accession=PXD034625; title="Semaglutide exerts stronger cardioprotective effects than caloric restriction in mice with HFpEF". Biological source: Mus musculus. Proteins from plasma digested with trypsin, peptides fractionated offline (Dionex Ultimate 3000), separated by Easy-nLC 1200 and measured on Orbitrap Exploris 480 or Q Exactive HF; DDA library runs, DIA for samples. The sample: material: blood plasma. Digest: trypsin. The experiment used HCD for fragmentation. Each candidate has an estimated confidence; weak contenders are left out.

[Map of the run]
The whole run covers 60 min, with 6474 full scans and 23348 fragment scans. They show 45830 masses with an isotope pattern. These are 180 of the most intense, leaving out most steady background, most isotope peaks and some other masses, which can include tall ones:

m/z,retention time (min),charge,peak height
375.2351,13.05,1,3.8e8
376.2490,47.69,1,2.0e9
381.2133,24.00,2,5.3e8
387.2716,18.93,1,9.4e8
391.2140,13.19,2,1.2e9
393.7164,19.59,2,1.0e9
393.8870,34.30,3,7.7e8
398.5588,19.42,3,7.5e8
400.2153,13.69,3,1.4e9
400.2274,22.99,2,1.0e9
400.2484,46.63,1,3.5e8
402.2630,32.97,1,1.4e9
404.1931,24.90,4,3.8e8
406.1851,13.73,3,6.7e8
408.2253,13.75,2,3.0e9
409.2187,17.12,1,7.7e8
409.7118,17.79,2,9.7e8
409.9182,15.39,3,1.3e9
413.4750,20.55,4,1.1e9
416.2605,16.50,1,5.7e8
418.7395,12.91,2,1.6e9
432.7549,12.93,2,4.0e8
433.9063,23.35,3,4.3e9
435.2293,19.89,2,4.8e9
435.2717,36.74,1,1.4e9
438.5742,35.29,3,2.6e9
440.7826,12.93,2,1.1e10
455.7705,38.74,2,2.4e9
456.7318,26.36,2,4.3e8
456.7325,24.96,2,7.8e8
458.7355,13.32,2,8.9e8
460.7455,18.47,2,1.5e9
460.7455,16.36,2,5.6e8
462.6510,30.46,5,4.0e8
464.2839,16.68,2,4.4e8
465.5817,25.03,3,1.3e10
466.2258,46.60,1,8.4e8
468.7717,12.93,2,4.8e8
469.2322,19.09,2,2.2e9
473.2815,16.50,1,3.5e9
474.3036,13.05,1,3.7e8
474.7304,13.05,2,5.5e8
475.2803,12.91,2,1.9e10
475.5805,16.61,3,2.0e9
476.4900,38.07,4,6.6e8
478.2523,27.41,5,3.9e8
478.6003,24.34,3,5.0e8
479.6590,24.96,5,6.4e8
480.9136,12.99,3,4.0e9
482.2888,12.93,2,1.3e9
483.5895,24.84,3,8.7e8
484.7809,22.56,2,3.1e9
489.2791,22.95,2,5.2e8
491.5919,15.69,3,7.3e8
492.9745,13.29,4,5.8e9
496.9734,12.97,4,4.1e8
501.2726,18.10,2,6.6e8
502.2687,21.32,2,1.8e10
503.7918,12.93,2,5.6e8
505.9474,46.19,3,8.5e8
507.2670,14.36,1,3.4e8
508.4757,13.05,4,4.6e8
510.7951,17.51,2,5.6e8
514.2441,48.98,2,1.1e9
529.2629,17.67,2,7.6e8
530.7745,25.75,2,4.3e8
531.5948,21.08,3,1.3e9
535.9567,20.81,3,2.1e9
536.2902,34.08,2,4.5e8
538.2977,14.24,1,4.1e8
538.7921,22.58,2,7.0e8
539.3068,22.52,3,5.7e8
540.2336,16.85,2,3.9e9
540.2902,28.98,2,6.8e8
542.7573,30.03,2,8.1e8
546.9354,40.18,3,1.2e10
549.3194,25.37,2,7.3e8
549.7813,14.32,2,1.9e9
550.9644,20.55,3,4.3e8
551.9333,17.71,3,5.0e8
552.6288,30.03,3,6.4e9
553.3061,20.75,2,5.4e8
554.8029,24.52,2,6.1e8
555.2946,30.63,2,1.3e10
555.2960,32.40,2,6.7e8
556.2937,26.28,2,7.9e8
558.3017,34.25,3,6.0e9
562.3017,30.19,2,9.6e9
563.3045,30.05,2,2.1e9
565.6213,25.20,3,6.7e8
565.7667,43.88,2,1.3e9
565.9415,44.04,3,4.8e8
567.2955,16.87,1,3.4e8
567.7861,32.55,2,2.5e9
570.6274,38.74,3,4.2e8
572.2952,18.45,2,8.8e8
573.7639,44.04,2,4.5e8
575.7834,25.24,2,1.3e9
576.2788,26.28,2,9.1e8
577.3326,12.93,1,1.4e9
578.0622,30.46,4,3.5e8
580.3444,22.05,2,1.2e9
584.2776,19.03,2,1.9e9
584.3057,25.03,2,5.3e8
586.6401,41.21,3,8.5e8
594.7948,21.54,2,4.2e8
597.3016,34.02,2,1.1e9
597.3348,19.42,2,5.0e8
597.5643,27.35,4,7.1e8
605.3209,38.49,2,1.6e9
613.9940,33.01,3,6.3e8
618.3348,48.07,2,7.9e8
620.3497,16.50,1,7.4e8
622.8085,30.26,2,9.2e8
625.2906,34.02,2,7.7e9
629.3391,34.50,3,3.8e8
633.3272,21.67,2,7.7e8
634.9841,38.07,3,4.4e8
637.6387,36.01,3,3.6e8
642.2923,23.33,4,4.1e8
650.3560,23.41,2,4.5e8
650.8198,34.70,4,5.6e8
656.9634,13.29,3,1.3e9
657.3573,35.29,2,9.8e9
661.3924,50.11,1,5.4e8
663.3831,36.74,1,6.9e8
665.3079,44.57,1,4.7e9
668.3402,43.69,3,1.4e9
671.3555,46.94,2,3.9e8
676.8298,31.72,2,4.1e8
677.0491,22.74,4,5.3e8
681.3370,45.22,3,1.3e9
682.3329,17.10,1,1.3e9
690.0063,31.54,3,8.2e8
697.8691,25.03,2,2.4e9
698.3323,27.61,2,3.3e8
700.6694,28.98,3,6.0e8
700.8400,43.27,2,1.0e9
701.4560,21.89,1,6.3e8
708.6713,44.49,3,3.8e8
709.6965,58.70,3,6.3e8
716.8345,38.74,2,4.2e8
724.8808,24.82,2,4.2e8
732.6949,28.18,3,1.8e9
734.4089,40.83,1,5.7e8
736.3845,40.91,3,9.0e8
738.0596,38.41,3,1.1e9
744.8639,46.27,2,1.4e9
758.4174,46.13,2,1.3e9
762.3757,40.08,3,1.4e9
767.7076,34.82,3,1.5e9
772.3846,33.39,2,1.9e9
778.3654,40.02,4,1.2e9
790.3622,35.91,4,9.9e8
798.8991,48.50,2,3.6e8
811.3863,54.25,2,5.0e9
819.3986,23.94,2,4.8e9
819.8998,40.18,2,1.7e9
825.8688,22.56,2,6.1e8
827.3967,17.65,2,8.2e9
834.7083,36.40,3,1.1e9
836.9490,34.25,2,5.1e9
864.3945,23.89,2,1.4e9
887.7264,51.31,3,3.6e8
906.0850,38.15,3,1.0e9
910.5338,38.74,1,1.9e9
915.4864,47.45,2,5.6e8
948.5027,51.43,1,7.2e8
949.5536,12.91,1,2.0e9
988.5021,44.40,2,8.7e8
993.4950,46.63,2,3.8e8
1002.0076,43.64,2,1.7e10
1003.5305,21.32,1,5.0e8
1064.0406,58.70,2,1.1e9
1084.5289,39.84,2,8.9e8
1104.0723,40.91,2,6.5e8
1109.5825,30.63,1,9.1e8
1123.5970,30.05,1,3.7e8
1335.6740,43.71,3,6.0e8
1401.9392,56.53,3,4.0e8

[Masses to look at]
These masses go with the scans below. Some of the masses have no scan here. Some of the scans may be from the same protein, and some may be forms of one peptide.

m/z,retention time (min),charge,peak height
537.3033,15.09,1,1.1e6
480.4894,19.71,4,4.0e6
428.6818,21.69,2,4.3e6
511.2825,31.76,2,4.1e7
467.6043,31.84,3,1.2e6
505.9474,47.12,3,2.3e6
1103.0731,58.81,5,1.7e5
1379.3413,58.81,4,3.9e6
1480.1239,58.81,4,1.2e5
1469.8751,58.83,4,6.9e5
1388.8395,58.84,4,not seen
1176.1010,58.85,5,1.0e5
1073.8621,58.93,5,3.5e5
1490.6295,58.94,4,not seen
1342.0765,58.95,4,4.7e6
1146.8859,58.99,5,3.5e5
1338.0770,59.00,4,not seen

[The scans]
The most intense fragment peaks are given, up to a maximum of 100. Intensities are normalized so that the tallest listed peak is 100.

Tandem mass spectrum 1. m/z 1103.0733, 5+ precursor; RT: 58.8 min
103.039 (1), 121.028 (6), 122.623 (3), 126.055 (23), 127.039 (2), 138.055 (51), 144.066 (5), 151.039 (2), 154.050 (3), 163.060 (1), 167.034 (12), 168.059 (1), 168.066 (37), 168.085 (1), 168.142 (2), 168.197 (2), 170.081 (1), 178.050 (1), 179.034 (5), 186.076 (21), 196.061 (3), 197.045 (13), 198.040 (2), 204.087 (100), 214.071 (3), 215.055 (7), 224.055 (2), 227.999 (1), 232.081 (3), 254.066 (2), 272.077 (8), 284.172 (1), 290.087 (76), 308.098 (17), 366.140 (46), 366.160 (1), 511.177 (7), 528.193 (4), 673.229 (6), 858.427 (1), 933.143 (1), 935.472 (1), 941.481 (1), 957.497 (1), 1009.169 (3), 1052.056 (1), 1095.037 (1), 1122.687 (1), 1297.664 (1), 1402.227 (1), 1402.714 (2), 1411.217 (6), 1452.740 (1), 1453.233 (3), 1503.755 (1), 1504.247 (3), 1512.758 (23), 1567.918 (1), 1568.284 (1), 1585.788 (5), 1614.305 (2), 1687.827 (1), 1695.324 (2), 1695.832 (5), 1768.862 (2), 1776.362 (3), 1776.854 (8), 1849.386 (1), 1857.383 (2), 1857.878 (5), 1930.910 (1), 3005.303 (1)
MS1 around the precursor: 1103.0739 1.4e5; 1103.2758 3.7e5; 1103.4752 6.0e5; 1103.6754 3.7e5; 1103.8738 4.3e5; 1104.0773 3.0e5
Peak assignments: nothing assigned
Ranking: unidentified

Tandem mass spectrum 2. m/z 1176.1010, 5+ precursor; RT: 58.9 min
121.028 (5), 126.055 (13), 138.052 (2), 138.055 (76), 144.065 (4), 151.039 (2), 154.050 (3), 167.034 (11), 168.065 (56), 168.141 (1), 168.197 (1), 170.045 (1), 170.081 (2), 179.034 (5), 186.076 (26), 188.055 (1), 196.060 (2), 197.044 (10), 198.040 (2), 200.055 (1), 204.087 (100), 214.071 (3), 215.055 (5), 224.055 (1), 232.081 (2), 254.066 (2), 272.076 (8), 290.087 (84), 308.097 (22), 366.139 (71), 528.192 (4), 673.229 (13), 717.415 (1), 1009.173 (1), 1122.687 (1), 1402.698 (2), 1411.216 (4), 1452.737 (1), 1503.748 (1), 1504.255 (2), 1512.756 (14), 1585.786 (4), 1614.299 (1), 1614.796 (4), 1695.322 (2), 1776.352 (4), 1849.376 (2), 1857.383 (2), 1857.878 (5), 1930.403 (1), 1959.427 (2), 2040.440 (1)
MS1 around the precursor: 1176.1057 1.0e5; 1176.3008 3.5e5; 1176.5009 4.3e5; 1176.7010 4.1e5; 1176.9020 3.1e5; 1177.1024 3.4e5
Peak assignments: nothing assigned
Ranking: unidentified

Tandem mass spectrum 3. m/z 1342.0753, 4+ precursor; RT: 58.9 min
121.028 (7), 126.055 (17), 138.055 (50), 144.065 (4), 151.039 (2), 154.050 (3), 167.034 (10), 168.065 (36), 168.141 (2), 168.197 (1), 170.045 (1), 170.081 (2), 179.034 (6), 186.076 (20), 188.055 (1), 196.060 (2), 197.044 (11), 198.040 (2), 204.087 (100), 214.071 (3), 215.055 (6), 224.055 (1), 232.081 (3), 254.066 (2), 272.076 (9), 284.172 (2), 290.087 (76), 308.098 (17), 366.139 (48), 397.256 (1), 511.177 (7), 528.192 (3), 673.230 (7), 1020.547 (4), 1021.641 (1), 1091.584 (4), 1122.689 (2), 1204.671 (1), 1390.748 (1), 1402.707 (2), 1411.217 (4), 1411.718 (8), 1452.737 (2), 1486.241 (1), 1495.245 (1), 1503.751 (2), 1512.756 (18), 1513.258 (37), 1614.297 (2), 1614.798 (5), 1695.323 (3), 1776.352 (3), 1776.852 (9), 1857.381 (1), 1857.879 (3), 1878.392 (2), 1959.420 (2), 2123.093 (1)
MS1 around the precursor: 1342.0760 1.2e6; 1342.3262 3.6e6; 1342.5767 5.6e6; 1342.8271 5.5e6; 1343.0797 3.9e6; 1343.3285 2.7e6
Peak assignments: nothing assigned
Ranking: not identified

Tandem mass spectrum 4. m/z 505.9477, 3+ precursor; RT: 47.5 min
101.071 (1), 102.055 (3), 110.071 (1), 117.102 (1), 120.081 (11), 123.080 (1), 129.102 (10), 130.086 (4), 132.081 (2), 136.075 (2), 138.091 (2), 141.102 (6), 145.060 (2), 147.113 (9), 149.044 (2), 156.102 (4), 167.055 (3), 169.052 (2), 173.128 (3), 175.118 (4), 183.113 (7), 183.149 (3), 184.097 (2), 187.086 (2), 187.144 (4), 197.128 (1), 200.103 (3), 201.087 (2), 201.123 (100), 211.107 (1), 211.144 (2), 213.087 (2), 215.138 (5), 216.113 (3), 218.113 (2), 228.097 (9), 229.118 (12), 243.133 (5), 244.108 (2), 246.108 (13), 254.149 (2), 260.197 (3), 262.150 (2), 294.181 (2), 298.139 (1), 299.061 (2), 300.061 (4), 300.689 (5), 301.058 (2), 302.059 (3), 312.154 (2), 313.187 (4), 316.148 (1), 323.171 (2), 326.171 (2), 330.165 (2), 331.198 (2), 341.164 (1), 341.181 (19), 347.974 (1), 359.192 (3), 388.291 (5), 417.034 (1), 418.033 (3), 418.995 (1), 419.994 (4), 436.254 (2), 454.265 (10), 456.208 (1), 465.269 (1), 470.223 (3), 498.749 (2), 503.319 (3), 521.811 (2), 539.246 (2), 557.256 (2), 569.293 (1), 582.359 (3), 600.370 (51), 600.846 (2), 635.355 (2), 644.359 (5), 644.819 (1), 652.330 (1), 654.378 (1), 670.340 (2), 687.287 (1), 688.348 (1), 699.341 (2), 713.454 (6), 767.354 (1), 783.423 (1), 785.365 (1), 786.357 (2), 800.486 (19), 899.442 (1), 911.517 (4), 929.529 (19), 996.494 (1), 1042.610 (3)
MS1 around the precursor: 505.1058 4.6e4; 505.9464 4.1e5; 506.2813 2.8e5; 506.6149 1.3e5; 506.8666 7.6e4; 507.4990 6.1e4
Peak assignments:
imm. E	102.06
y1-H2O	129.10
y1-NH3	130.09
int. SG	145.06
y1	147.11
int. IP-CO	183.15
int. TL-CO	187.14
int. TL-H2O	197.13
a2	201.12
b2-H2O	211.11
int. IP	211.14
int. PD	213.09
int. TL	215.14
int. SGT-H2O	228.10
b2	229.12
int. LE	243.13
int. SGT	246.11
y2	260.20
b3-H2O	298.14
y5^2	300.69
int. LES-H2O	312.15
b3	316.15
int. IPD	326.17
int. LES	330.17
int. PDK	341.18
int. LSGT	359.19
y3	388.29
int. IPDK	454.27
b5-H2O	456.21
y8^2	465.27
y4	503.32
y9^2	521.81
b6-H2O	569.29
y5-H2O	582.36
y5	600.37
y11^2	600.85
y12-H2O^2	635.36
y12^2	644.36
y6	713.45
b8-H2O	785.37
y7	800.49
y8-H2O	911.52
y8	929.53
y9	1042.61
Ranking:
1) DLSGTLESIPDKLK - 99%
Source protein: Apolipoprotein C-I (Apoc1, P34928)

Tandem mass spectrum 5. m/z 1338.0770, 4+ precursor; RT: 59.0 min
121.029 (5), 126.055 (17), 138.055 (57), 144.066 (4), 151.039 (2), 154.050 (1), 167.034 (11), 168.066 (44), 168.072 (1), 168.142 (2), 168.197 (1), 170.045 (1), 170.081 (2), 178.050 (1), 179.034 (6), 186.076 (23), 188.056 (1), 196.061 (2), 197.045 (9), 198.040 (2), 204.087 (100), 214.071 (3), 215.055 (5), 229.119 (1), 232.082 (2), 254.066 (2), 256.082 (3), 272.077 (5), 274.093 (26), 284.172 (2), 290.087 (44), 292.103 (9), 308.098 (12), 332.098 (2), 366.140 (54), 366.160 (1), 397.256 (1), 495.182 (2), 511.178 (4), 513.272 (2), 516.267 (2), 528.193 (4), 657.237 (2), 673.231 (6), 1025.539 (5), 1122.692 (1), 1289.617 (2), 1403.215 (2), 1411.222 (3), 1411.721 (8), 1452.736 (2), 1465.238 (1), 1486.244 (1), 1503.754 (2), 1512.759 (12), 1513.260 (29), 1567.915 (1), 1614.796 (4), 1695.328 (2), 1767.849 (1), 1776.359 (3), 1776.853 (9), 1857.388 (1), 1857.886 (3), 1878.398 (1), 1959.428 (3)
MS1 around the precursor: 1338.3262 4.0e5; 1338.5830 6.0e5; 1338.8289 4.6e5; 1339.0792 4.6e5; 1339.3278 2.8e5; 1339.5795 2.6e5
Peak assignments:
ox HexNAc fragment	138.06
ox HexNAc fragment	144.07
ox HexNAc-2H2O	168.07
ox HexNAc-H2O	186.08
ox HexNAc	204.09
b2	229.12
ox NeuAc-H2O	274.09
y2	284.17
ox NeuGc-H2O	290.09
ox NeuAc	292.10
ox NeuGc	308.10
ox HexHexNAc	366.14
y3	397.26
ox Hex2HexNAc	528.19
ox HexHexNAcNeuAc	657.24
y10	1122.69
Y0^2	1411.22
Y0^2 13C	1411.72
Y1^2	1512.76
Y1^2 13C	1513.26
y14	1567.92
Y3^2	1695.33
Y4^2	1776.36
Y4^2 13C	1776.85
Y5^2	1857.39
Y5^2 13C	1857.89
Ranking:
1) DLFTN[+2527.8577]QSDFADTTKDTPLTLTVLHK - 90%
Source protein: Corticosteroid-binding globulin (Serpina6, Q06770)

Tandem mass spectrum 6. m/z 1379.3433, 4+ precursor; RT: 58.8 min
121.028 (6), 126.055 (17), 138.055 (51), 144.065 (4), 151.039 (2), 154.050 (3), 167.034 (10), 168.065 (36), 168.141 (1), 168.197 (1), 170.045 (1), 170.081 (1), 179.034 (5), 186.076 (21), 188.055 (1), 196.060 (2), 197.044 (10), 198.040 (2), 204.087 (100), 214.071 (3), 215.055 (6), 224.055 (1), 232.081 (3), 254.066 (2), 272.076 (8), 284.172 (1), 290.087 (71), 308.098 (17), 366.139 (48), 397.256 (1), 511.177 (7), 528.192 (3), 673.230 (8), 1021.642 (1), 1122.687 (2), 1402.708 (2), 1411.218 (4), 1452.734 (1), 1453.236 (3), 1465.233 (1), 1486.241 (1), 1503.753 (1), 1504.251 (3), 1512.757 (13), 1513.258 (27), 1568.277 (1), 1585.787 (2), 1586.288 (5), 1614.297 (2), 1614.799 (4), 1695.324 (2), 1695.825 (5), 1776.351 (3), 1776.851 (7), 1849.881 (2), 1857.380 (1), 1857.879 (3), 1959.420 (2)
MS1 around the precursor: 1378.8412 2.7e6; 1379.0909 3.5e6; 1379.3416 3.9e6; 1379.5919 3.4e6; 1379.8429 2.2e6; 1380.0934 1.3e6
Peak assignments: nothing assigned
Ranking: none found

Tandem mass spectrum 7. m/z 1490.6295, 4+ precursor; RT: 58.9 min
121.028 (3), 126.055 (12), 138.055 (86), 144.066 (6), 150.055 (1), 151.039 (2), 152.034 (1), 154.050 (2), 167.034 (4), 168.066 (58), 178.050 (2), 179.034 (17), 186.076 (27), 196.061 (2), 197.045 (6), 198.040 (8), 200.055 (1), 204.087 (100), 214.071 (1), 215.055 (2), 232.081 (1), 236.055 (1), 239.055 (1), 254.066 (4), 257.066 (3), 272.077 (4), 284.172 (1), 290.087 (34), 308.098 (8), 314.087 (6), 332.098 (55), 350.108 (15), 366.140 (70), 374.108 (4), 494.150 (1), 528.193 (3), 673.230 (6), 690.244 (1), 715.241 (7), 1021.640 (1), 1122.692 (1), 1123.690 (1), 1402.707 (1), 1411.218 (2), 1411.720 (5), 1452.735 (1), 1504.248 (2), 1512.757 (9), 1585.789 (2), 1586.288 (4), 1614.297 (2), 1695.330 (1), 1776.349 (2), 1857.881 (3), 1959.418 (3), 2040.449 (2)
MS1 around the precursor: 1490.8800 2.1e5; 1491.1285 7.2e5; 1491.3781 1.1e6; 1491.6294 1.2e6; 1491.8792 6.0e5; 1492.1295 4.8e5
Peak assignments: nothing assigned
Ranking: unassigned

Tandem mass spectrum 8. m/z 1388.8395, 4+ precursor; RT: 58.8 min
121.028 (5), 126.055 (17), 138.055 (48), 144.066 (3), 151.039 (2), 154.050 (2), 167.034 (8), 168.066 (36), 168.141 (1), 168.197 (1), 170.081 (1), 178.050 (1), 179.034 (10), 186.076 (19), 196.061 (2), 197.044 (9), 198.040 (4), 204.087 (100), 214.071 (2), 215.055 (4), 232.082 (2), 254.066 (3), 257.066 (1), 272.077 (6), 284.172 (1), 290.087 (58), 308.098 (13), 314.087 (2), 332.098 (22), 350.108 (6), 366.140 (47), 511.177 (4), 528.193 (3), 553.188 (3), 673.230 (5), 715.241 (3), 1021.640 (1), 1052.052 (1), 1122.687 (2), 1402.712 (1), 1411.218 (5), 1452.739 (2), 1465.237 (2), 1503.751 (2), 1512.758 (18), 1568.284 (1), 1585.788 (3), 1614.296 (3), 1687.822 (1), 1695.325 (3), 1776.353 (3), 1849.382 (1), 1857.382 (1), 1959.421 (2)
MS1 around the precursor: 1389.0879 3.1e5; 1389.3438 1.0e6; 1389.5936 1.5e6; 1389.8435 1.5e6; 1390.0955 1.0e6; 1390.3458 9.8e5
Peak assignments: nothing assigned
Ranking: not identified

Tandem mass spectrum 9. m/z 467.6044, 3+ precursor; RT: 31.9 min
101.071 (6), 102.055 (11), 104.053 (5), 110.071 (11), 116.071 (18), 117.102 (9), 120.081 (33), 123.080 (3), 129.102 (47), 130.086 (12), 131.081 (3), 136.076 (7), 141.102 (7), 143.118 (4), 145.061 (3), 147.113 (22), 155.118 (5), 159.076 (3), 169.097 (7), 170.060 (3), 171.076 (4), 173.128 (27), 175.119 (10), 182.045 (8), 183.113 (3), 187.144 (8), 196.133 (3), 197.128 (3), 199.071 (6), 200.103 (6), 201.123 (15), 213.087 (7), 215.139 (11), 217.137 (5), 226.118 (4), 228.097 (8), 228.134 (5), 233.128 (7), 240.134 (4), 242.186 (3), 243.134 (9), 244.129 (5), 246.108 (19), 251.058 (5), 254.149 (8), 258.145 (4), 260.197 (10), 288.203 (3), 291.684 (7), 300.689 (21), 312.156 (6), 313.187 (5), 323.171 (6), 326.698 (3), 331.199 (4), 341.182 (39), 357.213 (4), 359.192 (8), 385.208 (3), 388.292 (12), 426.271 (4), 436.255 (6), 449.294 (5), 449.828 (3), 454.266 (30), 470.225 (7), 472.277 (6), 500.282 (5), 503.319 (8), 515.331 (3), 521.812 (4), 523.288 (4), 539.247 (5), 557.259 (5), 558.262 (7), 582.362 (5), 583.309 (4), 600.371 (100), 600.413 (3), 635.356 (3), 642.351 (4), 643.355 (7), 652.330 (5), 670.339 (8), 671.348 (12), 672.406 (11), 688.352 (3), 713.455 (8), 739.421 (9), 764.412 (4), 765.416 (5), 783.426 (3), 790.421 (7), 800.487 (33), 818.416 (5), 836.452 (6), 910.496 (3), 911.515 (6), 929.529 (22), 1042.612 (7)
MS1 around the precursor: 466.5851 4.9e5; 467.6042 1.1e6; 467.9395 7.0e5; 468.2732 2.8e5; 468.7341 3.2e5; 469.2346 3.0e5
Against scan 4, this peptide measures about 115.03 Da lighter. The peaks in common include scan 4's y4, y5, y5^2, y6, y7, y8, y9 and y9^2. Shifted by that mass: scan 4's b3 to 201.12 (b2 here).
Peak assignments:
imm. E	102.06
y1-H2O	129.10
y1-NH3	130.09
int. GT-CO	131.08
int. SG	145.06
y1	147.11
int. GT	159.08
a2	173.13
b2-H2O	183.11
int. TL-CO	187.14
int. TL-H2O	197.13
b2	201.12
int. PD	213.09
int. TL	215.14
int. SGT-H2O	228.10
b3-H2O	240.13
y2-H2O	242.19
int. LE	243.13
int. DK	244.13
int. SGT	246.11
b3	258.15
y2	260.20
y5-H2O^2	291.68
y5^2	300.69
a4	331.20
b4-H2O	341.18
int. DKL	357.21
b4	359.19
y3	388.29
b5-H2O	454.27
b5	472.28
y4	503.32
y9^2	521.81
y5-H2O	582.36
b6-H2O	583.31
y5	600.37
y12-H2O^2	635.36
b7-H2O	670.34
b7	688.35
y6	713.46
b8-H2O	783.43
y7	800.49
y8-H2O	911.52
y8	929.53
y9	1042.61
Ranking:
1) LSGTLESIPDKLK - 99%
Source protein: Apolipoprotein C-I (Apoc1, P34928)

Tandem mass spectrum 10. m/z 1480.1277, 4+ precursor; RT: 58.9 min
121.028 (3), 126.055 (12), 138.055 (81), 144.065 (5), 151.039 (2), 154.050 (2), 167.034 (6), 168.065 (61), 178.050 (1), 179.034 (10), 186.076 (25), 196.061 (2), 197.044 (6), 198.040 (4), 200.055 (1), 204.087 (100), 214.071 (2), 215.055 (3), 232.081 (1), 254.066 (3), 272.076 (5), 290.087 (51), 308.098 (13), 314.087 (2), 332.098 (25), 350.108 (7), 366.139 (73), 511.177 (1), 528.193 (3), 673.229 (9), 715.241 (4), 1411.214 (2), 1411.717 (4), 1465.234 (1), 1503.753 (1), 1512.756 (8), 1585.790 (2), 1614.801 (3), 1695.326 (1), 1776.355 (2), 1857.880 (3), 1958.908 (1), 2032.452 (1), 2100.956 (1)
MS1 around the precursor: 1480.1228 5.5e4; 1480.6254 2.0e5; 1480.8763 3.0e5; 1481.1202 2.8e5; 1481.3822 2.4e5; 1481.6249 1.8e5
Peak assignments: nothing assigned
Ranking: not identified

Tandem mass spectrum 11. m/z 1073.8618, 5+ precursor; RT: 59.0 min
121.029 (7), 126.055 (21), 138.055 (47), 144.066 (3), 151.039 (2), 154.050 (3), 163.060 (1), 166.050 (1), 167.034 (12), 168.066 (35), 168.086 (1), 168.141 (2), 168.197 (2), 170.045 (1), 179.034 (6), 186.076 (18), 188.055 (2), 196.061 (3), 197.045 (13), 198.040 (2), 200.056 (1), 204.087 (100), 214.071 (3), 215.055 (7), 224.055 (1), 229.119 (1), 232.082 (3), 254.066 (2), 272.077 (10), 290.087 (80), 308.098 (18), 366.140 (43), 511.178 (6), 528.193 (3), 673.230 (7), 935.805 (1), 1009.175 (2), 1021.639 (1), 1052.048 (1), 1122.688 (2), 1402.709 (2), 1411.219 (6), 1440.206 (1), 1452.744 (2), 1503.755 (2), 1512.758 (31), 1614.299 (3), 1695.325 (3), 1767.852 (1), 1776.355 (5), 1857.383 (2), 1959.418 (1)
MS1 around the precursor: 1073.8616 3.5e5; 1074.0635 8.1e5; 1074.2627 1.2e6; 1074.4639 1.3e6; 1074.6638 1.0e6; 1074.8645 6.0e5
Peak assignments: nothing assigned
Ranking: no peptide assigned

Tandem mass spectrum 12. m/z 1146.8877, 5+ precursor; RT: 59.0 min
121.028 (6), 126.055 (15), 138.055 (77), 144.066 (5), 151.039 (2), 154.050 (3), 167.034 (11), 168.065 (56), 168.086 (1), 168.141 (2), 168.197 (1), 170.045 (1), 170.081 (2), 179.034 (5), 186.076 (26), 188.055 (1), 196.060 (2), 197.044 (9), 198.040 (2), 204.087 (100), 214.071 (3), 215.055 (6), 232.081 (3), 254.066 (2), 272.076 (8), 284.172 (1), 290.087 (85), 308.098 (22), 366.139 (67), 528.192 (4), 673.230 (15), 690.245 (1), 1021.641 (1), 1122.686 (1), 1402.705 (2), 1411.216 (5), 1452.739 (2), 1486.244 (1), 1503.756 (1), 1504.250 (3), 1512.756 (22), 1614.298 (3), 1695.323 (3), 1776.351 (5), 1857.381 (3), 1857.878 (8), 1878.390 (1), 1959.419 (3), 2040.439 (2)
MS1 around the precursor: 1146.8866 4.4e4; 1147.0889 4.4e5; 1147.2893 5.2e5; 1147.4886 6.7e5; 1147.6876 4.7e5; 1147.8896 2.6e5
Peak assignments: nothing assigned
Ranking: no peptide assigned

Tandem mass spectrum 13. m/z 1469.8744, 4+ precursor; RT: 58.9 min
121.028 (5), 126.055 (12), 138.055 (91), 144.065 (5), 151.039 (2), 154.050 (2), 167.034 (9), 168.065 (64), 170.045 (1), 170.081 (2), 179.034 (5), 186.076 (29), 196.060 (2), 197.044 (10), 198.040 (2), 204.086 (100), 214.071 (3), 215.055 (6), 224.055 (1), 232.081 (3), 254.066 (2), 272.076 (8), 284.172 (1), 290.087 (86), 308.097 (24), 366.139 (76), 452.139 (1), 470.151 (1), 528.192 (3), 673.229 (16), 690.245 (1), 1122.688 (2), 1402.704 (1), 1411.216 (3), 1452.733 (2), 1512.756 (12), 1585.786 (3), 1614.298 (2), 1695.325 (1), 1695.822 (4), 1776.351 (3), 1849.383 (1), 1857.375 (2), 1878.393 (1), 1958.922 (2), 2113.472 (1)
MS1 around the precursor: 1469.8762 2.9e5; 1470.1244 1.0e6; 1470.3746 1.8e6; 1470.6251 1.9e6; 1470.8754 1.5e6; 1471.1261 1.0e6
Peak assignments: nothing assigned
Ranking: not identified

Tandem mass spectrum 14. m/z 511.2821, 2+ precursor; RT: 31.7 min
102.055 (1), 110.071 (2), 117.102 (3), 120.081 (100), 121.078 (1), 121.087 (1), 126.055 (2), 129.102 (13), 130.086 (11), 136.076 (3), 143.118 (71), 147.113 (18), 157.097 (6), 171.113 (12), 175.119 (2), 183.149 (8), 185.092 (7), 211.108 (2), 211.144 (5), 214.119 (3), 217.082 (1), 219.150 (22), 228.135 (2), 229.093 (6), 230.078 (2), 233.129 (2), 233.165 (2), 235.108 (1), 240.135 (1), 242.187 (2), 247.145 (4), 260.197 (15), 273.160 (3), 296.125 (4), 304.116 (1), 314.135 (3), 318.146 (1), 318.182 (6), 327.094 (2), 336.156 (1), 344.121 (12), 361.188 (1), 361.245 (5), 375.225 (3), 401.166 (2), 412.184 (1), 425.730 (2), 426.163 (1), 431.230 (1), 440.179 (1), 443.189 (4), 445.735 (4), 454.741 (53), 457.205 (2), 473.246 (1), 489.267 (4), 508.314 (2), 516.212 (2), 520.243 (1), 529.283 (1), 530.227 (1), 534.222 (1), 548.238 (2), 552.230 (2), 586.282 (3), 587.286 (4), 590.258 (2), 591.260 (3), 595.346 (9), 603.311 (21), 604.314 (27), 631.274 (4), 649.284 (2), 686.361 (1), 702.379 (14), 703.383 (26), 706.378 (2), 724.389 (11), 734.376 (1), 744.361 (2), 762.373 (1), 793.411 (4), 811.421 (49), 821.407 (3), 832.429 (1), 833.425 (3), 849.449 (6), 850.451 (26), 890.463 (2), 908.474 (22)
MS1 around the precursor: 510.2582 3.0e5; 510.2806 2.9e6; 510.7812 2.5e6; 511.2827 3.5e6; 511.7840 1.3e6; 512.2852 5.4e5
Peak assignments:
imm. E	102.06
imm. F	120.08
y1-H2O	129.10
y1-NH3	130.09
y1	147.11
int. PS-CO	157.10
a2	183.15
int. PS	185.09
b2	211.14
int. SE	217.08
int. SF	235.11
y2-H2O	242.19
y2	260.20
int. PSE-H2O	296.13
int. SES	304.12
int. PSE	314.14
int. SFT-H2O	318.15
int. SFT	336.16
y3	361.25
int. PSES	401.17
y8-H2O^2	445.74
y8^2	454.74
y4	508.31
int. PSESF	548.24
y5	595.35
int. PSESFT	649.28
y6-H2O	706.38
y6	724.39
a7	734.38
b7-H2O	744.36
b7	762.37
y7-H2O	793.41
y7	811.42
y8-H2O	890.46
y8	908.47
Ranking:
1) LPSESFTLK - 99%
Source protein: Corticosteroid-binding globulin (Serpina6, Q06770)

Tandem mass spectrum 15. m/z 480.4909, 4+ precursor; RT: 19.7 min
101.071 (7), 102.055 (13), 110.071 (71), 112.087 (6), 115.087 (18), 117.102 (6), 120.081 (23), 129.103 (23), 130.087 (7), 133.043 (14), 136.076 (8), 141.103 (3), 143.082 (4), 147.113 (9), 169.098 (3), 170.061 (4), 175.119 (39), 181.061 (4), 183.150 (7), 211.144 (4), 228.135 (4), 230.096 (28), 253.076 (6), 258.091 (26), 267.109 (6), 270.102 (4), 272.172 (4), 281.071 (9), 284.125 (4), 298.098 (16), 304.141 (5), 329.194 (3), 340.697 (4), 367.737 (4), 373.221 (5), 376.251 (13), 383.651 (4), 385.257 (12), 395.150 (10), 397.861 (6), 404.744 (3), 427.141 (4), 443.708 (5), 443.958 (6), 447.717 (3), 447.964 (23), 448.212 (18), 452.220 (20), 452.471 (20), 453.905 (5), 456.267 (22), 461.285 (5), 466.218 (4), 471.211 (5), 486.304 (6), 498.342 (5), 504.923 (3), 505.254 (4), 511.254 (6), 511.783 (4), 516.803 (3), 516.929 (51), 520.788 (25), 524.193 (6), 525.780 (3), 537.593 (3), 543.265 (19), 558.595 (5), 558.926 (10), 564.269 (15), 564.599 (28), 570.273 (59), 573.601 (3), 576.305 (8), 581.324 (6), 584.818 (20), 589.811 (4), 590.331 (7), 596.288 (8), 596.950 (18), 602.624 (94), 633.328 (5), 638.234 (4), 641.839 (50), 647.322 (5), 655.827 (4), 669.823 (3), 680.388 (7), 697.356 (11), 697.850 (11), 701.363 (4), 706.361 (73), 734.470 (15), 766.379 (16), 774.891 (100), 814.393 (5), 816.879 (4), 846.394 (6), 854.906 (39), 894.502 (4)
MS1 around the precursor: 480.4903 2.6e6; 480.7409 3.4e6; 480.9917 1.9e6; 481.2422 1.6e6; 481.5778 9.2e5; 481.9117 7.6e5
Peak assignments:
imm. Q	101.07
imm. E	102.06
imm. H	110.07
imm. R-NH3	112.09
imm. C(cam)	133.04
y1	175.12
a2	183.15
b2	211.14
int. PC[+57.0215]-CO	230.10
int. PC[+57.0215]	258.09
int. HE	267.11
int. C[+57.0215]H-CO	270.10
int. C[+57.0215]H	298.10
y6-NH3^2	367.74
y6^2	376.25
y3	385.26
int. PC[+57.0215]H	395.15
int. C[+57.0215]HE	427.14
y14^4	452.22
y14^4 13C	452.47
y7^2	456.27
y4	498.34
y8-H2O^2	511.78
y12^3	516.93
y8^2	520.79
int. PC[+57.0215]HE	524.19
y13^3	570.27
y9-NH3^2	576.31
y9^2	584.82
y14^3	602.62
y10-NH3^2	633.33
int. PC[+57.0215]HEN	638.23
y10^2	641.84
y11-H2O^2	697.36
y11-NH3^2	697.85
y11^2	706.36
y6-NH3	734.47
y12-NH3^2	766.38
y12^2	774.89
y13-NH3^2	846.39
y13^2	854.91
y7-NH3	894.50
Ranking:
1) LPC[+57.0215]HENQEC[+57.0215]PRLPLR - 99%
Source protein: Isoform C of Fibulin-1 (Fbln1, Q08879-2)

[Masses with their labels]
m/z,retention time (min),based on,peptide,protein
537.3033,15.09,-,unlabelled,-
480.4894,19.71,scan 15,LPC[+57.0215]HENQEC[+57.0215]PRLPLR,Fbln1
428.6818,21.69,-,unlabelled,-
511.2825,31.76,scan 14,LPSESFTLK,Serpina6
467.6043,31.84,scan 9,LSGTLESIPDKLK,Apoc1
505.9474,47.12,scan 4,DLSGTLESIPDKLK,Apoc1
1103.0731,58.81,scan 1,unlabelled,-
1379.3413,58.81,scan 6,unlabelled,-
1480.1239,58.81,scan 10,unlabelled,-
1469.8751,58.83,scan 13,unlabelled,-
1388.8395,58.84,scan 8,unlabelled,-
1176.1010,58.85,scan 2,unlabelled,-
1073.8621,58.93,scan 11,unlabelled,-
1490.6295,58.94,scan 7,unlabelled,-
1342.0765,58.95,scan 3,unlabelled,-
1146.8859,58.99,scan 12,unlabelled,-
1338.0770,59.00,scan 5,DLFTN[+2527.8577]QSDFADTTKDTPLTLTVLHK,Serpina6

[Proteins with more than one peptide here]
- Scans 4 and 9: 2 peptides of Apolipoprotein C-I (Apoc1, P34928). These scans cover residues 29-42 of its 88 residues.
- Scans 5 and 14: 2 peptides of Corticosteroid-binding globulin (Serpina6, Q06770). These scans cover residues 316-340 and 362-370 of its 397 residues.